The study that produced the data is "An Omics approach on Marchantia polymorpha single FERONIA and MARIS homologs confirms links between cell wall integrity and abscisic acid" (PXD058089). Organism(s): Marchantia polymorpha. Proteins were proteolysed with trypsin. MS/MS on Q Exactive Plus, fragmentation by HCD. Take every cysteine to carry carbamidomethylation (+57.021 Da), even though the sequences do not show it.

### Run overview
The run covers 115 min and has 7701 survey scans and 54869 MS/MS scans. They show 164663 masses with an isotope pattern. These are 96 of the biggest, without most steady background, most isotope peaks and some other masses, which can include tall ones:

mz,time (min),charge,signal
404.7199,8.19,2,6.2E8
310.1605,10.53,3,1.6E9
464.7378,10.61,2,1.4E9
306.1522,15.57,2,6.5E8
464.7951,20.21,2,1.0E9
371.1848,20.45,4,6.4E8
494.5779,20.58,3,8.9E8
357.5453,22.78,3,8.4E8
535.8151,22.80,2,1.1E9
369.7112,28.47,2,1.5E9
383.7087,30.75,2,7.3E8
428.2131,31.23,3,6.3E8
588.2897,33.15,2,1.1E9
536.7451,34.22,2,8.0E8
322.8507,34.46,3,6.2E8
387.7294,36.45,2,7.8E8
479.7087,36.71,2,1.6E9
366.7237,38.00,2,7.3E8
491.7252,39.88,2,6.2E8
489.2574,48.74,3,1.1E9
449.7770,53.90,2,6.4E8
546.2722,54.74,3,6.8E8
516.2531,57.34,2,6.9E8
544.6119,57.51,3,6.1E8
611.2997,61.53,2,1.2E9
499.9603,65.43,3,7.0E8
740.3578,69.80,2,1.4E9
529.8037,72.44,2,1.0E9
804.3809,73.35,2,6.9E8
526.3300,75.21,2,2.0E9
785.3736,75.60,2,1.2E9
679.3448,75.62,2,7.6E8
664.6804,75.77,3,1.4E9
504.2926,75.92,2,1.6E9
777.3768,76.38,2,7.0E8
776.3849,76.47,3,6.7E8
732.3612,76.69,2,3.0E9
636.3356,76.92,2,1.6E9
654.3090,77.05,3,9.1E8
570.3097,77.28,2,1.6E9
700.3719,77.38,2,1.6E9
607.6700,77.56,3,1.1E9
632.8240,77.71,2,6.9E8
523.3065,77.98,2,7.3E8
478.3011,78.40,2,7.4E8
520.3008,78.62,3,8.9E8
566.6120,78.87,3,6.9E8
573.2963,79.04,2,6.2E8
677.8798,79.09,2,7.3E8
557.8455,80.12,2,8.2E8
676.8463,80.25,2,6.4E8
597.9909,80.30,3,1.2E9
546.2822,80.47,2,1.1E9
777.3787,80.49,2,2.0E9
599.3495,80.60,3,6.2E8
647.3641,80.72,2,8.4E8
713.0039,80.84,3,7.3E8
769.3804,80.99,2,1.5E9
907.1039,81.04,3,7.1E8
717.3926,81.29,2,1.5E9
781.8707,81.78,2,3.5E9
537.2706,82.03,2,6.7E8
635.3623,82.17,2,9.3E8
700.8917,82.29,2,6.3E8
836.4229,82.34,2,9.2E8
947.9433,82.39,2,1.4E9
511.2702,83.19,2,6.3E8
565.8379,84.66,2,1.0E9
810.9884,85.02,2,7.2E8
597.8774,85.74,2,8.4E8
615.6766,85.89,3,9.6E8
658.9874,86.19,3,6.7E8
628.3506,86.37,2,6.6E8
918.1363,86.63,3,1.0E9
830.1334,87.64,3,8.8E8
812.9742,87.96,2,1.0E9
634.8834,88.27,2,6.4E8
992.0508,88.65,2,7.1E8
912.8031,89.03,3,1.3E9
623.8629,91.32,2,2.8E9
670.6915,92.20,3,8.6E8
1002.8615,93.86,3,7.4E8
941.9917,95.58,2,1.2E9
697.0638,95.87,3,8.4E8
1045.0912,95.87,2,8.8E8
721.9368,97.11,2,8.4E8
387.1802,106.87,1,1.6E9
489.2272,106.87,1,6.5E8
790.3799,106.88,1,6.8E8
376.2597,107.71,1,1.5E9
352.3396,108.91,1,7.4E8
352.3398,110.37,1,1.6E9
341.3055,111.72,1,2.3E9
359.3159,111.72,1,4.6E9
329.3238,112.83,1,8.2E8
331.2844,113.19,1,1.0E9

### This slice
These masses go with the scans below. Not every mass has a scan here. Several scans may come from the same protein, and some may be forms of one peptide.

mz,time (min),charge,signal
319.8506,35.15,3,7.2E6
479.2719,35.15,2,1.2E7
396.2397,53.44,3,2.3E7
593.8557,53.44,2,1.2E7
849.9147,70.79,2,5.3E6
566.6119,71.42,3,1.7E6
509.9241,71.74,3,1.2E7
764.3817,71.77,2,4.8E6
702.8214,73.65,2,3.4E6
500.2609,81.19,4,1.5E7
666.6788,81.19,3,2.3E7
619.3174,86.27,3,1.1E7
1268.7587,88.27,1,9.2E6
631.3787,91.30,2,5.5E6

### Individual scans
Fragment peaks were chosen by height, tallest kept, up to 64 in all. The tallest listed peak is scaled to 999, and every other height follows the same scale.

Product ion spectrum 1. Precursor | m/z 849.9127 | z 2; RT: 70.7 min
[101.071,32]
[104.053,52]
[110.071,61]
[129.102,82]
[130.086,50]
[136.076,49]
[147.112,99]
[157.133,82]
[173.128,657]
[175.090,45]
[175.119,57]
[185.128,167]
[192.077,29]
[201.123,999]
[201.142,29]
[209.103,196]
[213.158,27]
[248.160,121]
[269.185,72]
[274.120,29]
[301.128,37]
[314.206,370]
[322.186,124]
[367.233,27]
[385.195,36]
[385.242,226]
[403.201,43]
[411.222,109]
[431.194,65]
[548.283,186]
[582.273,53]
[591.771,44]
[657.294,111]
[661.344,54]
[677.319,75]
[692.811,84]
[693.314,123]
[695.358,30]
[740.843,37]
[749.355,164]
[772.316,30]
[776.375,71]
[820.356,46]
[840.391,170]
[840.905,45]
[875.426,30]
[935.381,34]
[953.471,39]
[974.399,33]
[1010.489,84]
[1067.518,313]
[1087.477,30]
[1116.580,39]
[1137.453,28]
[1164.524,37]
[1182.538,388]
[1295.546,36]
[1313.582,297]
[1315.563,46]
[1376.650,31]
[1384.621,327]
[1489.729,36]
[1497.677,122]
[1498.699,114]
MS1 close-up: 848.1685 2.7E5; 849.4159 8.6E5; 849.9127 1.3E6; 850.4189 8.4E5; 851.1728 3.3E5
Proposed peptide: TVIAMDGGLYEHYTK with an M+1 precursor
Est. probability: 99%
From: hexokinase (AXG93_4134s1080, A0A176VHS6)
Fragment matches:
[101.071,32] = n/a
[104.053,52] = imm. M
[110.071,61] = imm. H
[129.102,82] = y1-H2O
[130.086,50] = y1-NH3
[136.076,49] = imm. Y
[147.112,99] = y1
[157.133,82] = int(IA-CO)
[173.128,657] = a2
[175.090,45] = n/a
[175.119,57] = n/a
[185.128,167] = int(IA)
[192.077,29] = n/a
[201.123,999] = b2
[201.142,29] = n/a
[209.103,196] = n/a
[213.158,27] = int(VI)
[248.160,121] = y2
[269.185,72] = n/a
[274.120,29] = n/a
[301.128,37] = int(HY)
[314.206,370] = b3
[322.186,124] = n/a
[367.233,27] = b4-H2O
[385.195,36] = n/a
[385.242,226] = b4
[403.201,43] = n/a
[411.222,109] = y3
[431.194,65] = int(IAMD)
[548.283,186] = y4
[582.273,53] = n/a
[591.771,44] = y10++
[657.294,111] = y11++
[661.344,54] = n/a
[677.319,75] = y5
[692.811,84] = y12++
[693.314,123] = y12++ isotope
[695.358,30] = n/a
[740.843,37] = y13-NH3++
[749.355,164] = y13++
[772.316,30] = n/a
[776.375,71] = n/a
[820.356,46] = n/a
[840.391,170] = y6
[840.905,45] = parent-NH3++
[875.426,30] = n/a
[935.381,34] = n/a
[953.471,39] = y7
[974.399,33] = n/a
[1010.489,84] = y8
[1067.518,313] = y9
[1087.477,30] = n/a
[1116.580,39] = n/a
[1137.453,28] = n/a
[1164.524,37] = y10-H2O
[1182.538,388] = y10
[1295.546,36] = n/a
[1313.582,297] = y11
[1315.563,46] = n/a
[1376.650,31] = n/a
[1384.621,327] = y12
[1489.729,36] = n/a
[1497.677,122] = n/a
[1498.699,114] = n/a

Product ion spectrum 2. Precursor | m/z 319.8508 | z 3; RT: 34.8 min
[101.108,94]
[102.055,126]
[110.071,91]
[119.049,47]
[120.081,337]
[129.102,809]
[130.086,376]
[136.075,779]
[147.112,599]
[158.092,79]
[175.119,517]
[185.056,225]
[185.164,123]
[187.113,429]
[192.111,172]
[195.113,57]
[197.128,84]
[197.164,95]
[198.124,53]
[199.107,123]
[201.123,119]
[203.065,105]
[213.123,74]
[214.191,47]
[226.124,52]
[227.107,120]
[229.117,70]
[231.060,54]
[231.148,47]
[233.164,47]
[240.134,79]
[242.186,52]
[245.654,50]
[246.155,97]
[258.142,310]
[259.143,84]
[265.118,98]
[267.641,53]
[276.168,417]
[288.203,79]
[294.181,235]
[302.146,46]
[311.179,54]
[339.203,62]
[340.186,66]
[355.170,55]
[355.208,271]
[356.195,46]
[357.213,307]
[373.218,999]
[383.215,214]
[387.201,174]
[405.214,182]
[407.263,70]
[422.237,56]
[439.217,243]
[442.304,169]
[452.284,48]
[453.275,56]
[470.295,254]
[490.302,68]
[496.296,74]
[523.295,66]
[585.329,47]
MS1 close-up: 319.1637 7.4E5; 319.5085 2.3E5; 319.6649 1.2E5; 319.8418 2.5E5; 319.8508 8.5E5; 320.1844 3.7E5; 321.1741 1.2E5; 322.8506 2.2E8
Proposed peptide: KLDLDPTR
Est. probability: 99%
From: hexokinase (AXG93_4134s1080, A0A176VHS6)
Fragment matches:
[101.108,94] = a1
[102.055,126] = n/a
[110.071,91] = n/a
[119.049,47] = n/a
[120.081,337] = n/a
[129.102,809] = n/a
[130.086,376] = n/a
[136.075,779] = n/a
[147.112,599] = n/a
[158.092,79] = y1-NH3
[175.119,517] = y1
[185.056,225] = n/a
[185.164,123] = n/a
[187.113,429] = y3++
[192.111,172] = n/a
[195.113,57] = n/a
[197.128,84] = n/a
[197.164,95] = n/a
[198.124,53] = n/a
[199.107,123] = n/a
[201.123,119] = n/a
[203.065,105] = n/a
[213.123,74] = n/a
[214.191,47] = a2
[226.124,52] = n/a
[227.107,120] = n/a
[229.117,70] = n/a
[231.060,54] = n/a
[231.148,47] = n/a
[233.164,47] = n/a
[240.134,79] = n/a
[242.186,52] = b2
[245.654,50] = n/a
[246.155,97] = n/a
[258.142,310] = n/a
[259.143,84] = y2-NH3
[265.118,98] = n/a
[267.641,53] = n/a
[276.168,417] = y2
[288.203,79] = n/a
[294.181,235] = n/a
[302.146,46] = n/a
[311.179,54] = n/a
[339.203,62] = b3-H2O
[340.186,66] = b3-NH3
[355.170,55] = n/a
[355.208,271] = y3-H2O
[356.195,46] = y3-NH3
[357.213,307] = b3
[373.218,999] = y3
[383.215,214] = n/a
[387.201,174] = n/a
[405.214,182] = n/a
[407.263,70] = n/a
[422.237,56] = n/a
[439.217,243] = n/a
[442.304,169] = a4
[452.284,48] = b4-H2O
[453.275,56] = n/a
[470.295,254] = b4
[490.302,68] = n/a
[496.296,74] = n/a
[523.295,66] = n/a
[585.329,47] = b5

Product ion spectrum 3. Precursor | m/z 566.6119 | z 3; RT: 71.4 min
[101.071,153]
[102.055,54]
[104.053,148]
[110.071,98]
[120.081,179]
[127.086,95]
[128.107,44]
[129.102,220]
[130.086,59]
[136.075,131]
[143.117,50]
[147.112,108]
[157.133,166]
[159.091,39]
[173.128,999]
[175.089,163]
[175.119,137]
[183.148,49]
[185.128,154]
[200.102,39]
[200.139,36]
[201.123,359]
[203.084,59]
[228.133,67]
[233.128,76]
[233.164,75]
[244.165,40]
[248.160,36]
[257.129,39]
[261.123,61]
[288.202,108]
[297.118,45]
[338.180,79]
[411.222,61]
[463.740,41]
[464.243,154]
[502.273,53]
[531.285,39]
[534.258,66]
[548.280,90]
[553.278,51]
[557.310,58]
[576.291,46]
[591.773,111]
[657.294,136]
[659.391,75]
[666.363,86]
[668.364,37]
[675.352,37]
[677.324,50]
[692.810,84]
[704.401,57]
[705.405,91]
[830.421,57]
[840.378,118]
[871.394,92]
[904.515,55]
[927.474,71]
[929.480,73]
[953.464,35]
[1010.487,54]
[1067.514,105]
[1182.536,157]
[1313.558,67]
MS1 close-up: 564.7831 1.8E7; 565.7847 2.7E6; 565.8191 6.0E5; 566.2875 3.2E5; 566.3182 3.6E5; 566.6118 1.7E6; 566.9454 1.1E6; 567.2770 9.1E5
Proposed peptide: TVIAMDGGLYEHYTK
Est. probability: 99%
From: hexokinase (AXG93_4134s1080, A0A176VHS6)
Fragment matches:
[101.071,153] = n/a
[102.055,54] = imm. E
[104.053,148] = imm. M
[110.071,98] = imm. H
[120.081,179] = n/a
[127.086,95] = n/a
[128.107,44] = n/a
[129.102,220] = y1-H2O
[130.086,59] = y1-NH3
[136.075,131] = imm. Y
[143.117,50] = n/a
[147.112,108] = y1
[157.133,166] = int(IA-CO)
[159.091,39] = n/a
[173.128,999] = a2
[175.089,163] = int(AM-CO)
[175.119,137] = n/a
[183.148,49] = n/a
[185.128,154] = int(IA)
[200.102,39] = n/a
[200.139,36] = n/a
[201.123,359] = b2
[203.084,59] = int(AM)
[228.133,67] = int(GGL)
[233.128,76] = n/a
[233.164,75] = n/a
[244.165,40] = n/a
[248.160,36] = y2
[257.129,39] = n/a
[261.123,61] = n/a
[288.202,108] = n/a
[297.118,45] = n/a
[338.180,79] = n/a
[411.222,61] = y3
[463.740,41] = n/a
[464.243,154] = n/a
[502.273,53] = n/a
[531.285,39] = n/a
[534.258,66] = y9++
[548.280,90] = y4
[553.278,51] = n/a
[557.310,58] = n/a
[576.291,46] = n/a
[591.773,111] = y10++
[657.294,136] = y11++
[659.391,75] = n/a
[666.363,86] = n/a
[668.364,37] = n/a
[675.352,37] = n/a
[677.324,50] = y5
[692.810,84] = y12++
[704.401,57] = n/a
[705.405,91] = n/a
[830.421,57] = n/a
[840.378,118] = y6
[871.394,92] = n/a
[904.515,55] = n/a
[927.474,71] = n/a
[929.480,73] = n/a
[953.464,35] = y7
[1010.487,54] = y8
[1067.514,105] = y9
[1182.536,157] = y10
[1313.558,67] = n/a

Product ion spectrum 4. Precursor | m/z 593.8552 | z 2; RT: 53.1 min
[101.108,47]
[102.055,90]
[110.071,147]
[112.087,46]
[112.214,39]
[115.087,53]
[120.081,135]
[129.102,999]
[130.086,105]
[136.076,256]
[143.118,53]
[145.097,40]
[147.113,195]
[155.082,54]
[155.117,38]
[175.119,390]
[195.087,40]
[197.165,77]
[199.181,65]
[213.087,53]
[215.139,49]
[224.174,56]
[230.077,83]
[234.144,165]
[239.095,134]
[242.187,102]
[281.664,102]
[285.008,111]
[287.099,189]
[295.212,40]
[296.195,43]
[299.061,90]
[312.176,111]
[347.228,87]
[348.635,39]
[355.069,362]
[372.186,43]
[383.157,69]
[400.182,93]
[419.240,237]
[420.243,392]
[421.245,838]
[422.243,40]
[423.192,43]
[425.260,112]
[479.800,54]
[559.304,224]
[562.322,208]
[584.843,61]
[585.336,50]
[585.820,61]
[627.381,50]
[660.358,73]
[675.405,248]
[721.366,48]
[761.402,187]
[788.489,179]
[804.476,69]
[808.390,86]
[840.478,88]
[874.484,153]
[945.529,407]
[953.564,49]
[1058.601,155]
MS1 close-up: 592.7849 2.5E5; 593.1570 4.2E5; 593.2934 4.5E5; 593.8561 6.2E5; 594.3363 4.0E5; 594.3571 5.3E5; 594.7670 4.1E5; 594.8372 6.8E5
Proposed peptide: KLALTTPDISK
Est. probability: 99%
From: hexokinase (AXG93_4134s1080, A0A176VHS6)
Fragment matches:
[101.108,47] = a1
[102.055,90] = n/a
[110.071,147] = n/a
[112.087,46] = n/a
[112.214,39] = n/a
[115.087,53] = n/a
[120.081,135] = n/a
[129.102,999] = y1-H2O
[130.086,105] = y1-NH3
[136.076,256] = n/a
[143.118,53] = n/a
[145.097,40] = n/a
[147.113,195] = y1
[155.082,54] = n/a
[155.117,38] = n/a
[175.119,390] = n/a
[195.087,40] = n/a
[197.165,77] = n/a
[199.181,65] = n/a
[213.087,53] = n/a
[215.139,49] = n/a
[224.174,56] = b2-H2O
[230.077,83] = n/a
[234.144,165] = y2
[239.095,134] = n/a
[242.187,102] = b2
[281.664,102] = n/a
[285.008,111] = n/a
[287.099,189] = n/a
[295.212,40] = b3-H2O
[296.195,43] = b3-NH3
[299.061,90] = n/a
[312.176,111] = n/a
[347.228,87] = y3
[348.635,39] = n/a
[355.069,362] = n/a
[372.186,43] = n/a
[383.157,69] = n/a
[400.182,93] = n/a
[419.240,237] = n/a
[420.243,392] = n/a
[421.245,838] = n/a
[422.243,40] = n/a
[423.192,43] = n/a
[425.260,112] = n/a
[479.800,54] = n/a
[559.304,224] = y5
[562.322,208] = n/a
[584.843,61] = parent-H2O++
[585.336,50] = parent-NH3++
[585.820,61] = n/a
[627.381,50] = n/a
[660.358,73] = y6
[675.405,248] = n/a
[721.366,48] = n/a
[761.402,187] = y7
[788.489,179] = n/a
[804.476,69] = n/a
[808.390,86] = n/a
[840.478,88] = b8
[874.484,153] = y8
[945.529,407] = y9
[953.564,49] = b9
[1058.601,155] = y10
Likely co-fragmented peptide: DNGLLLHIHR [z=2] - y1 at 175.119, b2 at 230.077, b3 at 287.099, y2 at 312.176, b4 at 400.182, y3 at 425.260, y4 at 562.322, y5 at 675.405, y6 at 788.489

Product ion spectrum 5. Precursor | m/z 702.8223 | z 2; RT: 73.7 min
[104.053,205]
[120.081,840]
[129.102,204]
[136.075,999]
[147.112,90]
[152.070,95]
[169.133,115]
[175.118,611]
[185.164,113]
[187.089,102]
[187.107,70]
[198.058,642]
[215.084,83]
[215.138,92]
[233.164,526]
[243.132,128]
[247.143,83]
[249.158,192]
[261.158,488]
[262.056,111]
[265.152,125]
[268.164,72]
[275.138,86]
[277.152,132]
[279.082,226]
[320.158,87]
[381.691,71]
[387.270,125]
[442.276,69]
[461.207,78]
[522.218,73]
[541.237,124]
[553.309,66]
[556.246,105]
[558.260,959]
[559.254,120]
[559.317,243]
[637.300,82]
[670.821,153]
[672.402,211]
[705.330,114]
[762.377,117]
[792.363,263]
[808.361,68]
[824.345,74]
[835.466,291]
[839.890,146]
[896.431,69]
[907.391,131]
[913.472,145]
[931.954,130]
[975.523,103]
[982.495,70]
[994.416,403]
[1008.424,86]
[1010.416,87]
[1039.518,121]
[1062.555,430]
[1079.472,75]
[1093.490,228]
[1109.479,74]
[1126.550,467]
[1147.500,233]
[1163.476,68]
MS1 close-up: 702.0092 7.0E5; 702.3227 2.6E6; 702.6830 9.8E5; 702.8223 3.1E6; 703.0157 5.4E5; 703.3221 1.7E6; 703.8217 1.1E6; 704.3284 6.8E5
Proposed peptide: MM[Oxidation]SGM[Oxidation]YLGDLVR
Est. probability: 90%
Alternatives: M[Oxidation]MSGM[Oxidation]YLGDLVR (prob. 10%)
From: hexokinase (AXG93_4134s1080, A0A176VHS6)
Fragment matches (first sequence):
[104.053,205] = imm. M
[120.081,840] = n/a
[129.102,204] = n/a
[136.075,999] = imm. Y
[147.112,90] = n/a
[152.070,95] = n/a
[169.133,115] = n/a
[175.118,611] = y1
[185.164,113] = n/a
[187.089,102] = n/a
[187.107,70] = n/a
[198.058,642] = n/a
[215.084,83] = b2-CH4SO
[215.138,92] = n/a
[233.164,526] = n/a
[243.132,128] = n/a
[247.143,83] = n/a
[249.158,192] = n/a
[261.158,488] = n/a
[262.056,111] = n/a
[265.152,125] = n/a
[268.164,72] = n/a
[275.138,86] = n/a
[277.152,132] = n/a
[279.082,226] = b2
[320.158,87] = n/a
[381.691,71] = n/a
[387.270,125] = y3
[442.276,69] = n/a
[461.207,78] = n/a
[522.218,73] = n/a
[541.237,124] = n/a
[553.309,66] = n/a
[556.246,105] = n/a
[558.260,959] = n/a
[559.254,120] = n/a
[559.317,243] = y5
[637.300,82] = y11++
[670.821,153] = parent-CH4SO++
[672.402,211] = y6
[705.330,114] = n/a
[762.377,117] = n/a
[792.363,263] = n/a
[808.361,68] = n/a
[824.345,74] = n/a
[835.466,291] = y7
[839.890,146] = n/a
[896.431,69] = n/a
[907.391,131] = n/a
[913.472,145] = n/a
[931.954,130] = n/a
[975.523,103] = y9-CH4SO
[982.495,70] = y8
[994.416,403] = n/a
[1008.424,86] = n/a
[1010.416,87] = n/a
[1039.518,121] = y9
[1062.555,430] = y10-CH4SO
[1079.472,75] = n/a
[1093.490,228] = n/a
[1109.479,74] = n/a
[1126.550,467] = y10
[1147.500,233] = n/a
[1163.476,68] = n/a

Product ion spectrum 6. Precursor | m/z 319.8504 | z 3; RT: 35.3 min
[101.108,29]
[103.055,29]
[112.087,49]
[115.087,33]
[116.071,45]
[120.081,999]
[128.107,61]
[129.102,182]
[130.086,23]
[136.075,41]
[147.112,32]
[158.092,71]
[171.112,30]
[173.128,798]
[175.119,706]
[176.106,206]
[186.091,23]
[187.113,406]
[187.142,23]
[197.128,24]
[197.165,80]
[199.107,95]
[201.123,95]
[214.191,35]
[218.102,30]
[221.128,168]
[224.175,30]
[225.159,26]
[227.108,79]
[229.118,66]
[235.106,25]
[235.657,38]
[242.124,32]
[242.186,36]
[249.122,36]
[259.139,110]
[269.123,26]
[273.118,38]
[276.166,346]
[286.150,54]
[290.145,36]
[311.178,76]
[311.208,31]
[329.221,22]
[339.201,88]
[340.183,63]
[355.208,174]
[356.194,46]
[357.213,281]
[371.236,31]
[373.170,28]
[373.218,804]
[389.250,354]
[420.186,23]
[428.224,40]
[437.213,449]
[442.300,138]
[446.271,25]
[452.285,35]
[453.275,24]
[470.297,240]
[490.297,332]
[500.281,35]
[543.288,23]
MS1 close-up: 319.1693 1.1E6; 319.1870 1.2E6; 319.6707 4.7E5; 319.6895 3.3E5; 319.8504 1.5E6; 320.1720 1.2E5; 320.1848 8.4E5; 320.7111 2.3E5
Same precursor as scan 2. Recurring here: that scan's b2, b3, b4, y1, y2, y3 and y3++.
Proposed peptide: KLDLDPTR
Est. probability: 99%
From: hexokinase (AXG93_4134s1080, A0A176VHS6)
Fragment matches:
[101.108,29] = a1
[103.055,29] = n/a
[112.087,49] = imm. R-NH3
[115.087,33] = n/a
[116.071,45] = n/a
[120.081,999] = n/a
[128.107,61] = n/a
[129.102,182] = n/a
[130.086,23] = n/a
[136.075,41] = n/a
[147.112,32] = n/a
[158.092,71] = y1-NH3
[171.112,30] = int(PT-CO)
[173.128,798] = n/a
[175.119,706] = y1
[176.106,206] = n/a
[186.091,23] = n/a
[187.113,406] = y3++
[187.142,23] = n/a
[197.128,24] = n/a
[197.165,80] = n/a
[199.107,95] = int(PT)
[201.123,95] = int(LD-CO)
[214.191,35] = a2
[218.102,30] = n/a
[221.128,168] = n/a
[224.175,30] = b2-H2O
[225.159,26] = b2-NH3
[227.108,79] = n/a
[229.118,66] = int(LD)
[235.106,25] = n/a
[235.657,38] = n/a
[242.124,32] = n/a
[242.186,36] = b2
[249.122,36] = n/a
[259.139,110] = y2-NH3
[269.123,26] = n/a
[273.118,38] = n/a
[276.166,346] = y2
[286.150,54] = n/a
[290.145,36] = n/a
[311.178,76] = n/a
[311.208,31] = n/a
[329.221,22] = a3
[339.201,88] = b3-H2O
[340.183,63] = b3-NH3
[355.208,174] = y3-H2O
[356.194,46] = y3-NH3
[357.213,281] = b3
[371.236,31] = n/a
[373.170,28] = n/a
[373.218,804] = y3
[389.250,354] = n/a
[420.186,23] = n/a
[428.224,40] = n/a
[437.213,449] = n/a
[442.300,138] = a4
[446.271,25] = n/a
[452.285,35] = b4-H2O
[453.275,24] = b4-NH3
[470.297,240] = b4
[490.297,332] = n/a
[500.281,35] = n/a
[543.288,23] = n/a

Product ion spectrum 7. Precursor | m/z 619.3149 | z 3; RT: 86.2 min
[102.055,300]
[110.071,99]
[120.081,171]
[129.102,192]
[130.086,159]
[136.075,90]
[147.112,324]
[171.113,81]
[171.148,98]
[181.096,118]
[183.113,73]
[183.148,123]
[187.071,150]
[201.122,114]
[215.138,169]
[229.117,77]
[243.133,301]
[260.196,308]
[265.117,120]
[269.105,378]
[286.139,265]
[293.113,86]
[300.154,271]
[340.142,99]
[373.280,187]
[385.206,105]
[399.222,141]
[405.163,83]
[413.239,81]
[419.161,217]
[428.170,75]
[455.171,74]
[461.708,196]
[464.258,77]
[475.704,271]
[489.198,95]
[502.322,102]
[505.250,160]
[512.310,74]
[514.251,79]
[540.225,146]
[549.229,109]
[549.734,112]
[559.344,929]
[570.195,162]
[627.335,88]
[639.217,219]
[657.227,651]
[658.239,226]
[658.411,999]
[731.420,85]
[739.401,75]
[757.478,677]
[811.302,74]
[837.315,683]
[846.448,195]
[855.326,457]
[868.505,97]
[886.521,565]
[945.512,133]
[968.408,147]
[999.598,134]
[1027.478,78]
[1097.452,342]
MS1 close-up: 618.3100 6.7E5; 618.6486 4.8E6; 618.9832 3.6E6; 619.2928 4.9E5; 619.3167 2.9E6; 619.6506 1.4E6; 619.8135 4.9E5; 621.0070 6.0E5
Proposed peptide: MHADDSPTLEVVGEILK with an M+2 precursor
Est. probability: 99%
From: hexokinase (AXG93_4134s1080, A0A176VHS6)
Fragment matches:
[102.055,300] = imm. E
[110.071,99] = imm. H
[120.081,171] = n/a
[129.102,192] = y1-H2O
[130.086,159] = y1-NH3
[136.075,90] = n/a
[147.112,324] = y1
[171.113,81] = n/a
[171.148,98] = n/a
[181.096,118] = n/a
[183.113,73] = n/a
[183.148,123] = n/a
[187.071,150] = int(AD)
[201.122,114] = int(EV-CO)
[215.138,169] = int(TL)
[229.117,77] = int(EV)
[243.133,301] = int(LE)
[260.196,308] = y2
[265.117,120] = n/a
[269.105,378] = b2
[286.139,265] = int(SPT)
[293.113,86] = n/a
[300.154,271] = int(GEI)
[340.142,99] = b3
[373.280,187] = y3
[385.206,105] = int(EVVG)
[399.222,141] = int(SPTL)
[405.163,83] = n/a
[413.239,81] = int(GEIL)
[419.161,217] = b8-H2O++
[428.170,75] = b8++
[455.171,74] = b4
[461.708,196] = n/a
[464.258,77] = n/a
[475.704,271] = b9-H2O++
[489.198,95] = n/a
[502.322,102] = y4
[505.250,160] = n/a
[512.310,74] = n/a
[514.251,79] = n/a
[540.225,146] = b10-H2O++
[549.229,109] = b10++
[549.734,112] = b10++ isotope
[559.344,929] = y5
[570.195,162] = b5
[627.335,88] = n/a
[639.217,219] = b6-H2O
[657.227,651] = b6
[658.239,226] = n/a
[658.411,999] = y6
[731.420,85] = n/a
[739.401,75] = n/a
[757.478,677] = y7
[811.302,74] = n/a
[837.315,683] = b8-H2O
[846.448,195] = n/a
[855.326,457] = b8
[868.505,97] = y8-H2O
[886.521,565] = y8
[945.512,133] = n/a
[968.408,147] = b9
[999.598,134] = y9
[1027.478,78] = n/a
[1097.452,342] = b10

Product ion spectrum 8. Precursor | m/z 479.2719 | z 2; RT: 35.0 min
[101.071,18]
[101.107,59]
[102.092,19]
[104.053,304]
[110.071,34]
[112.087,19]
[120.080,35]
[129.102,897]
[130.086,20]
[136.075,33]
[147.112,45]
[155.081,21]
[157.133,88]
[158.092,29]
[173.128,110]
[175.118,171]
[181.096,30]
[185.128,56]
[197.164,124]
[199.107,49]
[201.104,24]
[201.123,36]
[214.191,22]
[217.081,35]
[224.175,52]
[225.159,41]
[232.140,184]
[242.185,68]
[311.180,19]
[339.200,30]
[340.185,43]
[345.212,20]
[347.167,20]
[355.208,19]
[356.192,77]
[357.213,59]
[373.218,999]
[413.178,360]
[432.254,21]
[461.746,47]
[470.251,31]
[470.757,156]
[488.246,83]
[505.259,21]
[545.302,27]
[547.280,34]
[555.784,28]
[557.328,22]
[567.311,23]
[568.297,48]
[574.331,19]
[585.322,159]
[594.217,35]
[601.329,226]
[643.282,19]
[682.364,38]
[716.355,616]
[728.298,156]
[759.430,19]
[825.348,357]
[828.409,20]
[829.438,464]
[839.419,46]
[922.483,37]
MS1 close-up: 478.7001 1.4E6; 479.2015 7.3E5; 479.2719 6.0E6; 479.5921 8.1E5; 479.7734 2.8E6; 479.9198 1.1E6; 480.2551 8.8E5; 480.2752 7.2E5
The same neutral mass as scan 6, in a different charge state and at about the same time. Recurring here: that scan's b2, b3, y1 and y3.
Proposed peptide: KLDLDPTR
Est. probability: 99%
From: hexokinase (AXG93_4134s1080, A0A176VHS6)
Fragment matches:
[101.071,18] = n/a
[101.107,59] = a1
[102.092,19] = n/a
[104.053,304] = n/a
[110.071,34] = n/a
[112.087,19] = imm. R-NH3
[120.080,35] = n/a
[129.102,897] = n/a
[130.086,20] = n/a
[136.075,33] = n/a
[147.112,45] = n/a
[155.081,21] = n/a
[157.133,88] = n/a
[158.092,29] = y1-NH3
[173.128,110] = n/a
[175.118,171] = y1
[181.096,30] = int(PT-H2O)
[185.128,56] = n/a
[197.164,124] = n/a
[199.107,49] = int(PT)
[201.104,24] = n/a
[201.123,36] = n/a
[214.191,22] = a2
[217.081,35] = n/a
[224.175,52] = b2-H2O
[225.159,41] = b2-NH3
[232.140,184] = n/a
[242.185,68] = b2
[311.180,19] = n/a
[339.200,30] = b3-H2O
[340.185,43] = b3-NH3
[345.212,20] = n/a
[347.167,20] = n/a
[355.208,19] = y3-H2O
[356.192,77] = y3-NH3
[357.213,59] = b3
[373.218,999] = y3
[413.178,360] = n/a
[432.254,21] = n/a
[461.746,47] = n/a
[470.251,31] = n/a
[470.757,156] = parent-NH3++
[488.246,83] = y4
[505.259,21] = n/a
[545.302,27] = n/a
[547.280,34] = n/a
[555.784,28] = n/a
[557.328,22] = a5
[567.311,23] = b5-H2O
[568.297,48] = b5-NH3
[574.331,19] = n/a
[585.322,159] = b5
[594.217,35] = n/a
[601.329,226] = y5
[643.282,19] = n/a
[682.364,38] = n/a
[716.355,616] = y6
[728.298,156] = n/a
[759.430,19] = n/a
[825.348,357] = n/a
[828.409,20] = n/a
[829.438,464] = y7
[839.419,46] = n/a
[922.483,37] = n/a

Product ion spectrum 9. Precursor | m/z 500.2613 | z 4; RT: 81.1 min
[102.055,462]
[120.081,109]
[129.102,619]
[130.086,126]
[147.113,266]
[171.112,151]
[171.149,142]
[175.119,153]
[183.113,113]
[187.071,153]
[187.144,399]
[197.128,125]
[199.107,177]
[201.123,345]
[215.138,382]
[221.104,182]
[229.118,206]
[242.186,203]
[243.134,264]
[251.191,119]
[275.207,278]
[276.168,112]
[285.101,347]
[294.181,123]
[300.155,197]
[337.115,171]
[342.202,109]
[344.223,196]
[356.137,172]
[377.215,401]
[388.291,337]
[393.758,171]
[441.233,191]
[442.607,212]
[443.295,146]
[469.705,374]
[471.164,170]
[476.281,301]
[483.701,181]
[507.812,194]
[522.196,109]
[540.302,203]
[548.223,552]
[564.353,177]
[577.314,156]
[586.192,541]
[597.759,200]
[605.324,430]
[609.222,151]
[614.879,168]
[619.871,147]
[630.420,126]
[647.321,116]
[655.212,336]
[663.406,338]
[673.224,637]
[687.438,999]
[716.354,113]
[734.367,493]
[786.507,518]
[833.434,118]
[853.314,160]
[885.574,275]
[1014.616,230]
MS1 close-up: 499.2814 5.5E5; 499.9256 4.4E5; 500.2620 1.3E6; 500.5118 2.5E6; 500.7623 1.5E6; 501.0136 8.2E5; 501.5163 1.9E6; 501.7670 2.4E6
Proposed peptide: M[Oxidation]HADDSPTLEVVGEILKK
Est. probability: 99%
From: hexokinase (AXG93_4134s1080, A0A176VHS6)
Fragment matches:
[102.055,462] = imm. E
[120.081,109] = n/a
[129.102,619] = y1-H2O
[130.086,126] = y1-NH3
[147.113,266] = y1
[171.112,151] = int(PT-CO)
[171.149,142] = n/a
[175.119,153] = n/a
[183.113,113] = n/a
[187.071,153] = int(AD)
[187.144,399] = int(TL-CO)
[197.128,125] = int(TL-H2O)
[199.107,177] = int(PT)
[201.123,345] = int(EV-CO)
[215.138,382] = int(TL)
[221.104,182] = b2-CH4SO
[229.118,206] = int(EV)
[242.186,203] = int(LK)
[243.134,264] = int(LE)
[251.191,119] = y4++
[275.207,278] = y2
[276.168,112] = n/a
[285.101,347] = b2
[294.181,123] = n/a
[300.155,197] = int(GEI)
[337.115,171] = b6++
[342.202,109] = int(LEV)
[344.223,196] = y6++
[356.137,172] = b3
[377.215,401] = n/a
[388.291,337] = y3
[393.758,171] = y7++
[441.233,191] = int(PTLE)
[442.607,212] = y12+++
[443.295,146] = y8++
[469.705,374] = n/a
[471.164,170] = b4
[476.281,301] = n/a
[483.701,181] = b9-H2O++
[507.812,194] = y9++
[522.196,109] = b5-CH4SO
[540.302,203] = int(PTLEV)
[548.223,552] = b10-H2O++
[564.353,177] = y10++
[577.314,156] = n/a
[586.192,541] = b5
[597.759,200] = b11-H2O++
[605.324,430] = n/a
[609.222,151] = b6-CH4SO
[614.879,168] = y11++
[619.871,147] = n/a
[630.420,126] = y5
[647.321,116] = n/a
[655.212,336] = b6-H2O
[663.406,338] = y12++
[673.224,637] = b6
[687.438,999] = y6
[716.354,113] = n/a
[734.367,493] = n/a
[786.507,518] = y7
[833.434,118] = n/a
[853.314,160] = b8-H2O
[885.574,275] = y8
[1014.616,230] = y9

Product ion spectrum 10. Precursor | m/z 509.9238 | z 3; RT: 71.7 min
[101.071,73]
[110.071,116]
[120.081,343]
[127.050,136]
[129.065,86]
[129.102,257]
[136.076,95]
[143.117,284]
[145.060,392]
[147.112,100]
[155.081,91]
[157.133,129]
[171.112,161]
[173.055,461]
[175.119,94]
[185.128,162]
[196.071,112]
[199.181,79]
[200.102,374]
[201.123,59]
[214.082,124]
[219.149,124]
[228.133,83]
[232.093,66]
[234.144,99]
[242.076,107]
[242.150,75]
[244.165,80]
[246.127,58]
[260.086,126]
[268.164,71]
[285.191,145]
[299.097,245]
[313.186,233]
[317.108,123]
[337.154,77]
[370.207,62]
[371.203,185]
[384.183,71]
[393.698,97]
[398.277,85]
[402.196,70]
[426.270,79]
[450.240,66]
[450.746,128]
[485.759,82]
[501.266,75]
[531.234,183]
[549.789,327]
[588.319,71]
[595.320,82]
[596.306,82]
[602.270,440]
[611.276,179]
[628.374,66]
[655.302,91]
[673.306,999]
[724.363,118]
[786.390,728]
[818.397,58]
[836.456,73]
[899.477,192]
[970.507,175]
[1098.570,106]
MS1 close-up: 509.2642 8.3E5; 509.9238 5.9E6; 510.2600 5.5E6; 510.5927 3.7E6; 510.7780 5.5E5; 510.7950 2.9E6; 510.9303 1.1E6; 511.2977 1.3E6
Proposed peptide: DGSGIGAALLAACHSK
Est. probability: 99%
From: hexokinase (AXG93_4134s1080, A0A176VHS6)
Fragment matches:
[101.071,73] = int(GA-CO)
[110.071,116] = imm. H
[120.081,343] = n/a
[127.050,136] = n/a
[129.065,86] = int(GA)
[129.102,257] = y1-H2O
[136.076,95] = n/a
[143.117,284] = int(GI-CO)
[145.060,392] = a2
[147.112,100] = y1
[155.081,91] = n/a
[157.133,129] = int(AL-CO)
[171.112,161] = int(GI)
[173.055,461] = b2
[175.119,94] = n/a
[185.128,162] = int(AL)
[196.071,112] = n/a
[199.181,79] = n/a
[200.102,374] = int(GAA)
[201.123,59] = n/a
[214.082,124] = n/a
[219.149,124] = n/a
[228.133,83] = int(GIG)
[232.093,66] = a3
[234.144,99] = y2
[242.076,107] = b3-H2O
[242.150,75] = int(IGA)
[244.165,80] = n/a
[246.127,58] = n/a
[260.086,126] = b3
[268.164,71] = n/a
[285.191,145] = n/a
[299.097,245] = b4-H2O
[313.186,233] = int(IGAA)
[317.108,123] = b4
[337.154,77] = y6++
[370.207,62] = n/a
[371.203,185] = y3
[384.183,71] = n/a
[393.698,97] = y7++
[398.277,85] = n/a
[402.196,70] = n/a
[426.270,79] = n/a
[450.240,66] = y8++
[450.746,128] = n/a
[485.759,82] = y9++
[501.266,75] = n/a
[531.234,183] = y4
[549.789,327] = y11++
[588.319,71] = n/a
[595.320,82] = n/a
[596.306,82] = n/a
[602.270,440] = y5
[611.276,179] = b8-H2O
[628.374,66] = n/a
[655.302,91] = y6-H2O
[673.306,999] = y6
[724.363,118] = b9-H2O
[786.390,728] = y7
[818.397,58] = n/a
[836.456,73] = n/a
[899.477,192] = y8
[970.507,175] = y9
[1098.570,106] = y11

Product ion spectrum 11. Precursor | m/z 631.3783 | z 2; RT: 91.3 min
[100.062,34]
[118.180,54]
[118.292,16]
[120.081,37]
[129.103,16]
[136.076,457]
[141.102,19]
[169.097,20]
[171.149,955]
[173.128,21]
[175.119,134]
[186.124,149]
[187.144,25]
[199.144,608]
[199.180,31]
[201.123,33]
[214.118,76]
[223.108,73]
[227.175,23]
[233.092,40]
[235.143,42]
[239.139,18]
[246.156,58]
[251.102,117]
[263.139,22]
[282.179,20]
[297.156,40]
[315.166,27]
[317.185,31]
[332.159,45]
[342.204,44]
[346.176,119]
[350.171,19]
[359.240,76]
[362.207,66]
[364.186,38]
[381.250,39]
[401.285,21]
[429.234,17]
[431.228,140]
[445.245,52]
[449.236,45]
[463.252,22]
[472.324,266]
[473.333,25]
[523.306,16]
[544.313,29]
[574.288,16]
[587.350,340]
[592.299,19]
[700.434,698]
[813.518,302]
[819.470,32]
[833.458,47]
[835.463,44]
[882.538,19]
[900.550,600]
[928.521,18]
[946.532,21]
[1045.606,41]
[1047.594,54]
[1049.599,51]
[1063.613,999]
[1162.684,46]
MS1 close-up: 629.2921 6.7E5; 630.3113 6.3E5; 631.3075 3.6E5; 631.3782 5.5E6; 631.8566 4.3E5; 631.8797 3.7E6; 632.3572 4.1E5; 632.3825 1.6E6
Proposed peptide: VVYSIIDIIAR
Est. probability: 99%
From: hexokinase (AXG93_4134s1080, A0A176VHS6)
Fragment matches:
[100.062,34] = n/a
[118.180,54] = n/a
[118.292,16] = n/a
[120.081,37] = n/a
[129.103,16] = n/a
[136.076,457] = imm. Y
[141.102,19] = n/a
[169.097,20] = n/a
[171.149,955] = a2
[173.128,21] = int(SI-CO)
[175.119,134] = y1
[186.124,149] = n/a
[187.144,25] = n/a
[199.144,608] = b2
[199.180,31] = int(II-CO)
[201.123,33] = int(SI)
[214.118,76] = n/a
[223.108,73] = int(YS-CO)
[227.175,23] = int(II)
[233.092,40] = int(YS-H2O)
[235.143,42] = int(VY-CO)
[239.139,18] = n/a
[246.156,58] = y2
[251.102,117] = int(YS)
[263.139,22] = int(VY)
[282.179,20] = n/a
[297.156,40] = n/a
[315.166,27] = n/a
[317.185,31] = n/a
[332.159,45] = int(VYS-H2O)
[342.204,44] = y6-NH3++
[346.176,119] = int(YSI-H2O)
[350.171,19] = int(VYS)
[359.240,76] = y3
[362.207,66] = b3
[364.186,38] = int(YSI)
[381.250,39] = n/a
[401.285,21] = n/a
[429.234,17] = int(SIID)
[431.228,140] = b4-H2O
[445.245,52] = n/a
[449.236,45] = b4
[463.252,22] = int(VYSI)
[472.324,266] = y4
[473.333,25] = n/a
[523.306,16] = y9-H2O++
[544.313,29] = b5-H2O
[574.288,16] = n/a
[587.350,340] = y5
[592.299,19] = n/a
[700.434,698] = y6
[813.518,302] = y7
[819.470,32] = n/a
[833.458,47] = n/a
[835.463,44] = n/a
[882.538,19] = y8-H2O
[900.550,600] = y8
[928.521,18] = n/a
[946.532,21] = n/a
[1045.606,41] = y9-H2O
[1047.594,54] = n/a
[1049.599,51] = n/a
[1063.613,999] = y9
[1162.684,46] = y10

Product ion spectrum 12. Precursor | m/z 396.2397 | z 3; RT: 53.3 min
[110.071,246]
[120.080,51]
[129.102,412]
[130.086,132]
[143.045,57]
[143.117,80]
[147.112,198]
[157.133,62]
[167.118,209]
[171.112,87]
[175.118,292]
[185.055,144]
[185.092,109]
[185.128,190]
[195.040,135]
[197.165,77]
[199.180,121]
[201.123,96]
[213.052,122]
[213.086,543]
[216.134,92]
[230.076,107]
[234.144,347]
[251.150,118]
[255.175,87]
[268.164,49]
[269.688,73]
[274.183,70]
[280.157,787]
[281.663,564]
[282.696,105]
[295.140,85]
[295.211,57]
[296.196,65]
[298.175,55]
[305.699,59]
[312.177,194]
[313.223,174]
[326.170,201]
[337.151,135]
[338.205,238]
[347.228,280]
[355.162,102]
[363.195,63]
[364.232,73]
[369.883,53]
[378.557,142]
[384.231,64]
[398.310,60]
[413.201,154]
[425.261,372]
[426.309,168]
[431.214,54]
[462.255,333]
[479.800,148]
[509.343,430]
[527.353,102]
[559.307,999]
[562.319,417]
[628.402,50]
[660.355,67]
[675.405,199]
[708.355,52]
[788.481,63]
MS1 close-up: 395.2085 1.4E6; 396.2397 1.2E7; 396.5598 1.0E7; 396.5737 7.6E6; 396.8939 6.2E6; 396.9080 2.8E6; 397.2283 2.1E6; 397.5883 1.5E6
The same neutral mass as scan 4, at another charge and at about the same time. Shared peaks include scan 4's y1, y2, y3, y5 and y6.
Proposed peptide: KLALTTPDISK
Est. probability: 99%
From: hexokinase (AXG93_4134s1080, A0A176VHS6)
Fragment matches:
[110.071,246] = n/a
[120.080,51] = n/a
[129.102,412] = y1-H2O
[130.086,132] = y1-NH3
[143.045,57] = n/a
[143.117,80] = n/a
[147.112,198] = y1
[157.133,62] = n/a
[167.118,209] = n/a
[171.112,87] = n/a
[175.118,292] = n/a
[185.055,144] = n/a
[185.092,109] = n/a
[185.128,190] = n/a
[195.040,135] = n/a
[197.165,77] = n/a
[199.180,121] = n/a
[201.123,96] = n/a
[213.052,122] = n/a
[213.086,543] = n/a
[216.134,92] = y2-H2O
[230.076,107] = n/a
[234.144,347] = y2
[251.150,118] = n/a
[255.175,87] = b5-H2O++
[268.164,49] = n/a
[269.688,73] = n/a
[274.183,70] = n/a
[280.157,787] = y5++
[281.663,564] = n/a
[282.696,105] = n/a
[295.140,85] = n/a
[295.211,57] = b3-H2O
[296.196,65] = b3-NH3
[298.175,55] = n/a
[305.699,59] = b6-H2O++
[312.177,194] = n/a
[313.223,174] = b3
[326.170,201] = int(PDI)
[337.151,135] = n/a
[338.205,238] = n/a
[347.228,280] = y3
[355.162,102] = n/a
[363.195,63] = n/a
[364.232,73] = n/a
[369.883,53] = n/a
[378.557,142] = n/a
[384.231,64] = n/a
[398.310,60] = a4
[413.201,154] = int(PDIS)
[425.261,372] = n/a
[426.309,168] = b4
[431.214,54] = n/a
[462.255,333] = y4
[479.800,148] = n/a
[509.343,430] = b5-H2O
[527.353,102] = b5
[559.307,999] = y5
[562.319,417] = n/a
[628.402,50] = b6
[660.355,67] = y6
[675.405,199] = n/a
[708.355,52] = n/a
[788.481,63] = n/a

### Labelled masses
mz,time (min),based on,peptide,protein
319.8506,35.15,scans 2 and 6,KLDLDPTR,hexokinase (A0A176VHS6)
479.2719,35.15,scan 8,KLDLDPTR,hexokinase (A0A176VHS6)
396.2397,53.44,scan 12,KLALTTPDISK,hexokinase (A0A176VHS6)
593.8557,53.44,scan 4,KLALTTPDISK,hexokinase (A0A176VHS6)
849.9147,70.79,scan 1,TVIAMDGGLYEHYTK with an M+1 precursor,hexokinase (A0A176VHS6)
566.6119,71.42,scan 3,TVIAMDGGLYEHYTK,hexokinase (A0A176VHS6)
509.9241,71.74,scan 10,DGSGIGAALLAACHSK,hexokinase (A0A176VHS6)
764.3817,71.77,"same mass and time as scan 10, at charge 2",DGSGIGAALLAACHSK,hexokinase (A0A176VHS6)
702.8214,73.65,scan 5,MM[Oxidation]SGM[Oxidation]YLGDLVR (site uncertain),hexokinase (A0A176VHS6)
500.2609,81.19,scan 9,M[Oxidation]HADDSPTLEVVGEILKK,hexokinase (A0A176VHS6)
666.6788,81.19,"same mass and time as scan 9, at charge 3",M[Oxidation]HADDSPTLEVVGEILKK,hexokinase (A0A176VHS6)
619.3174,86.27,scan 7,MHADDSPTLEVVGEILK with an M+2 precursor,hexokinase (A0A176VHS6)
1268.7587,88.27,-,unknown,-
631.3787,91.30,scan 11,VVYSIIDIIAR,hexokinase (A0A176VHS6)

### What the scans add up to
- Scans 1, 2, 3, 4, 5, 6, 7, 8, 9, 10, 11 and 12: 8 peptides of hexokinase (AXG93_4134s1080, A0A176VHS6). These scans cover residues 364-375, 399-435, 441-451, 481-495 and 523-538 of its 776 residues.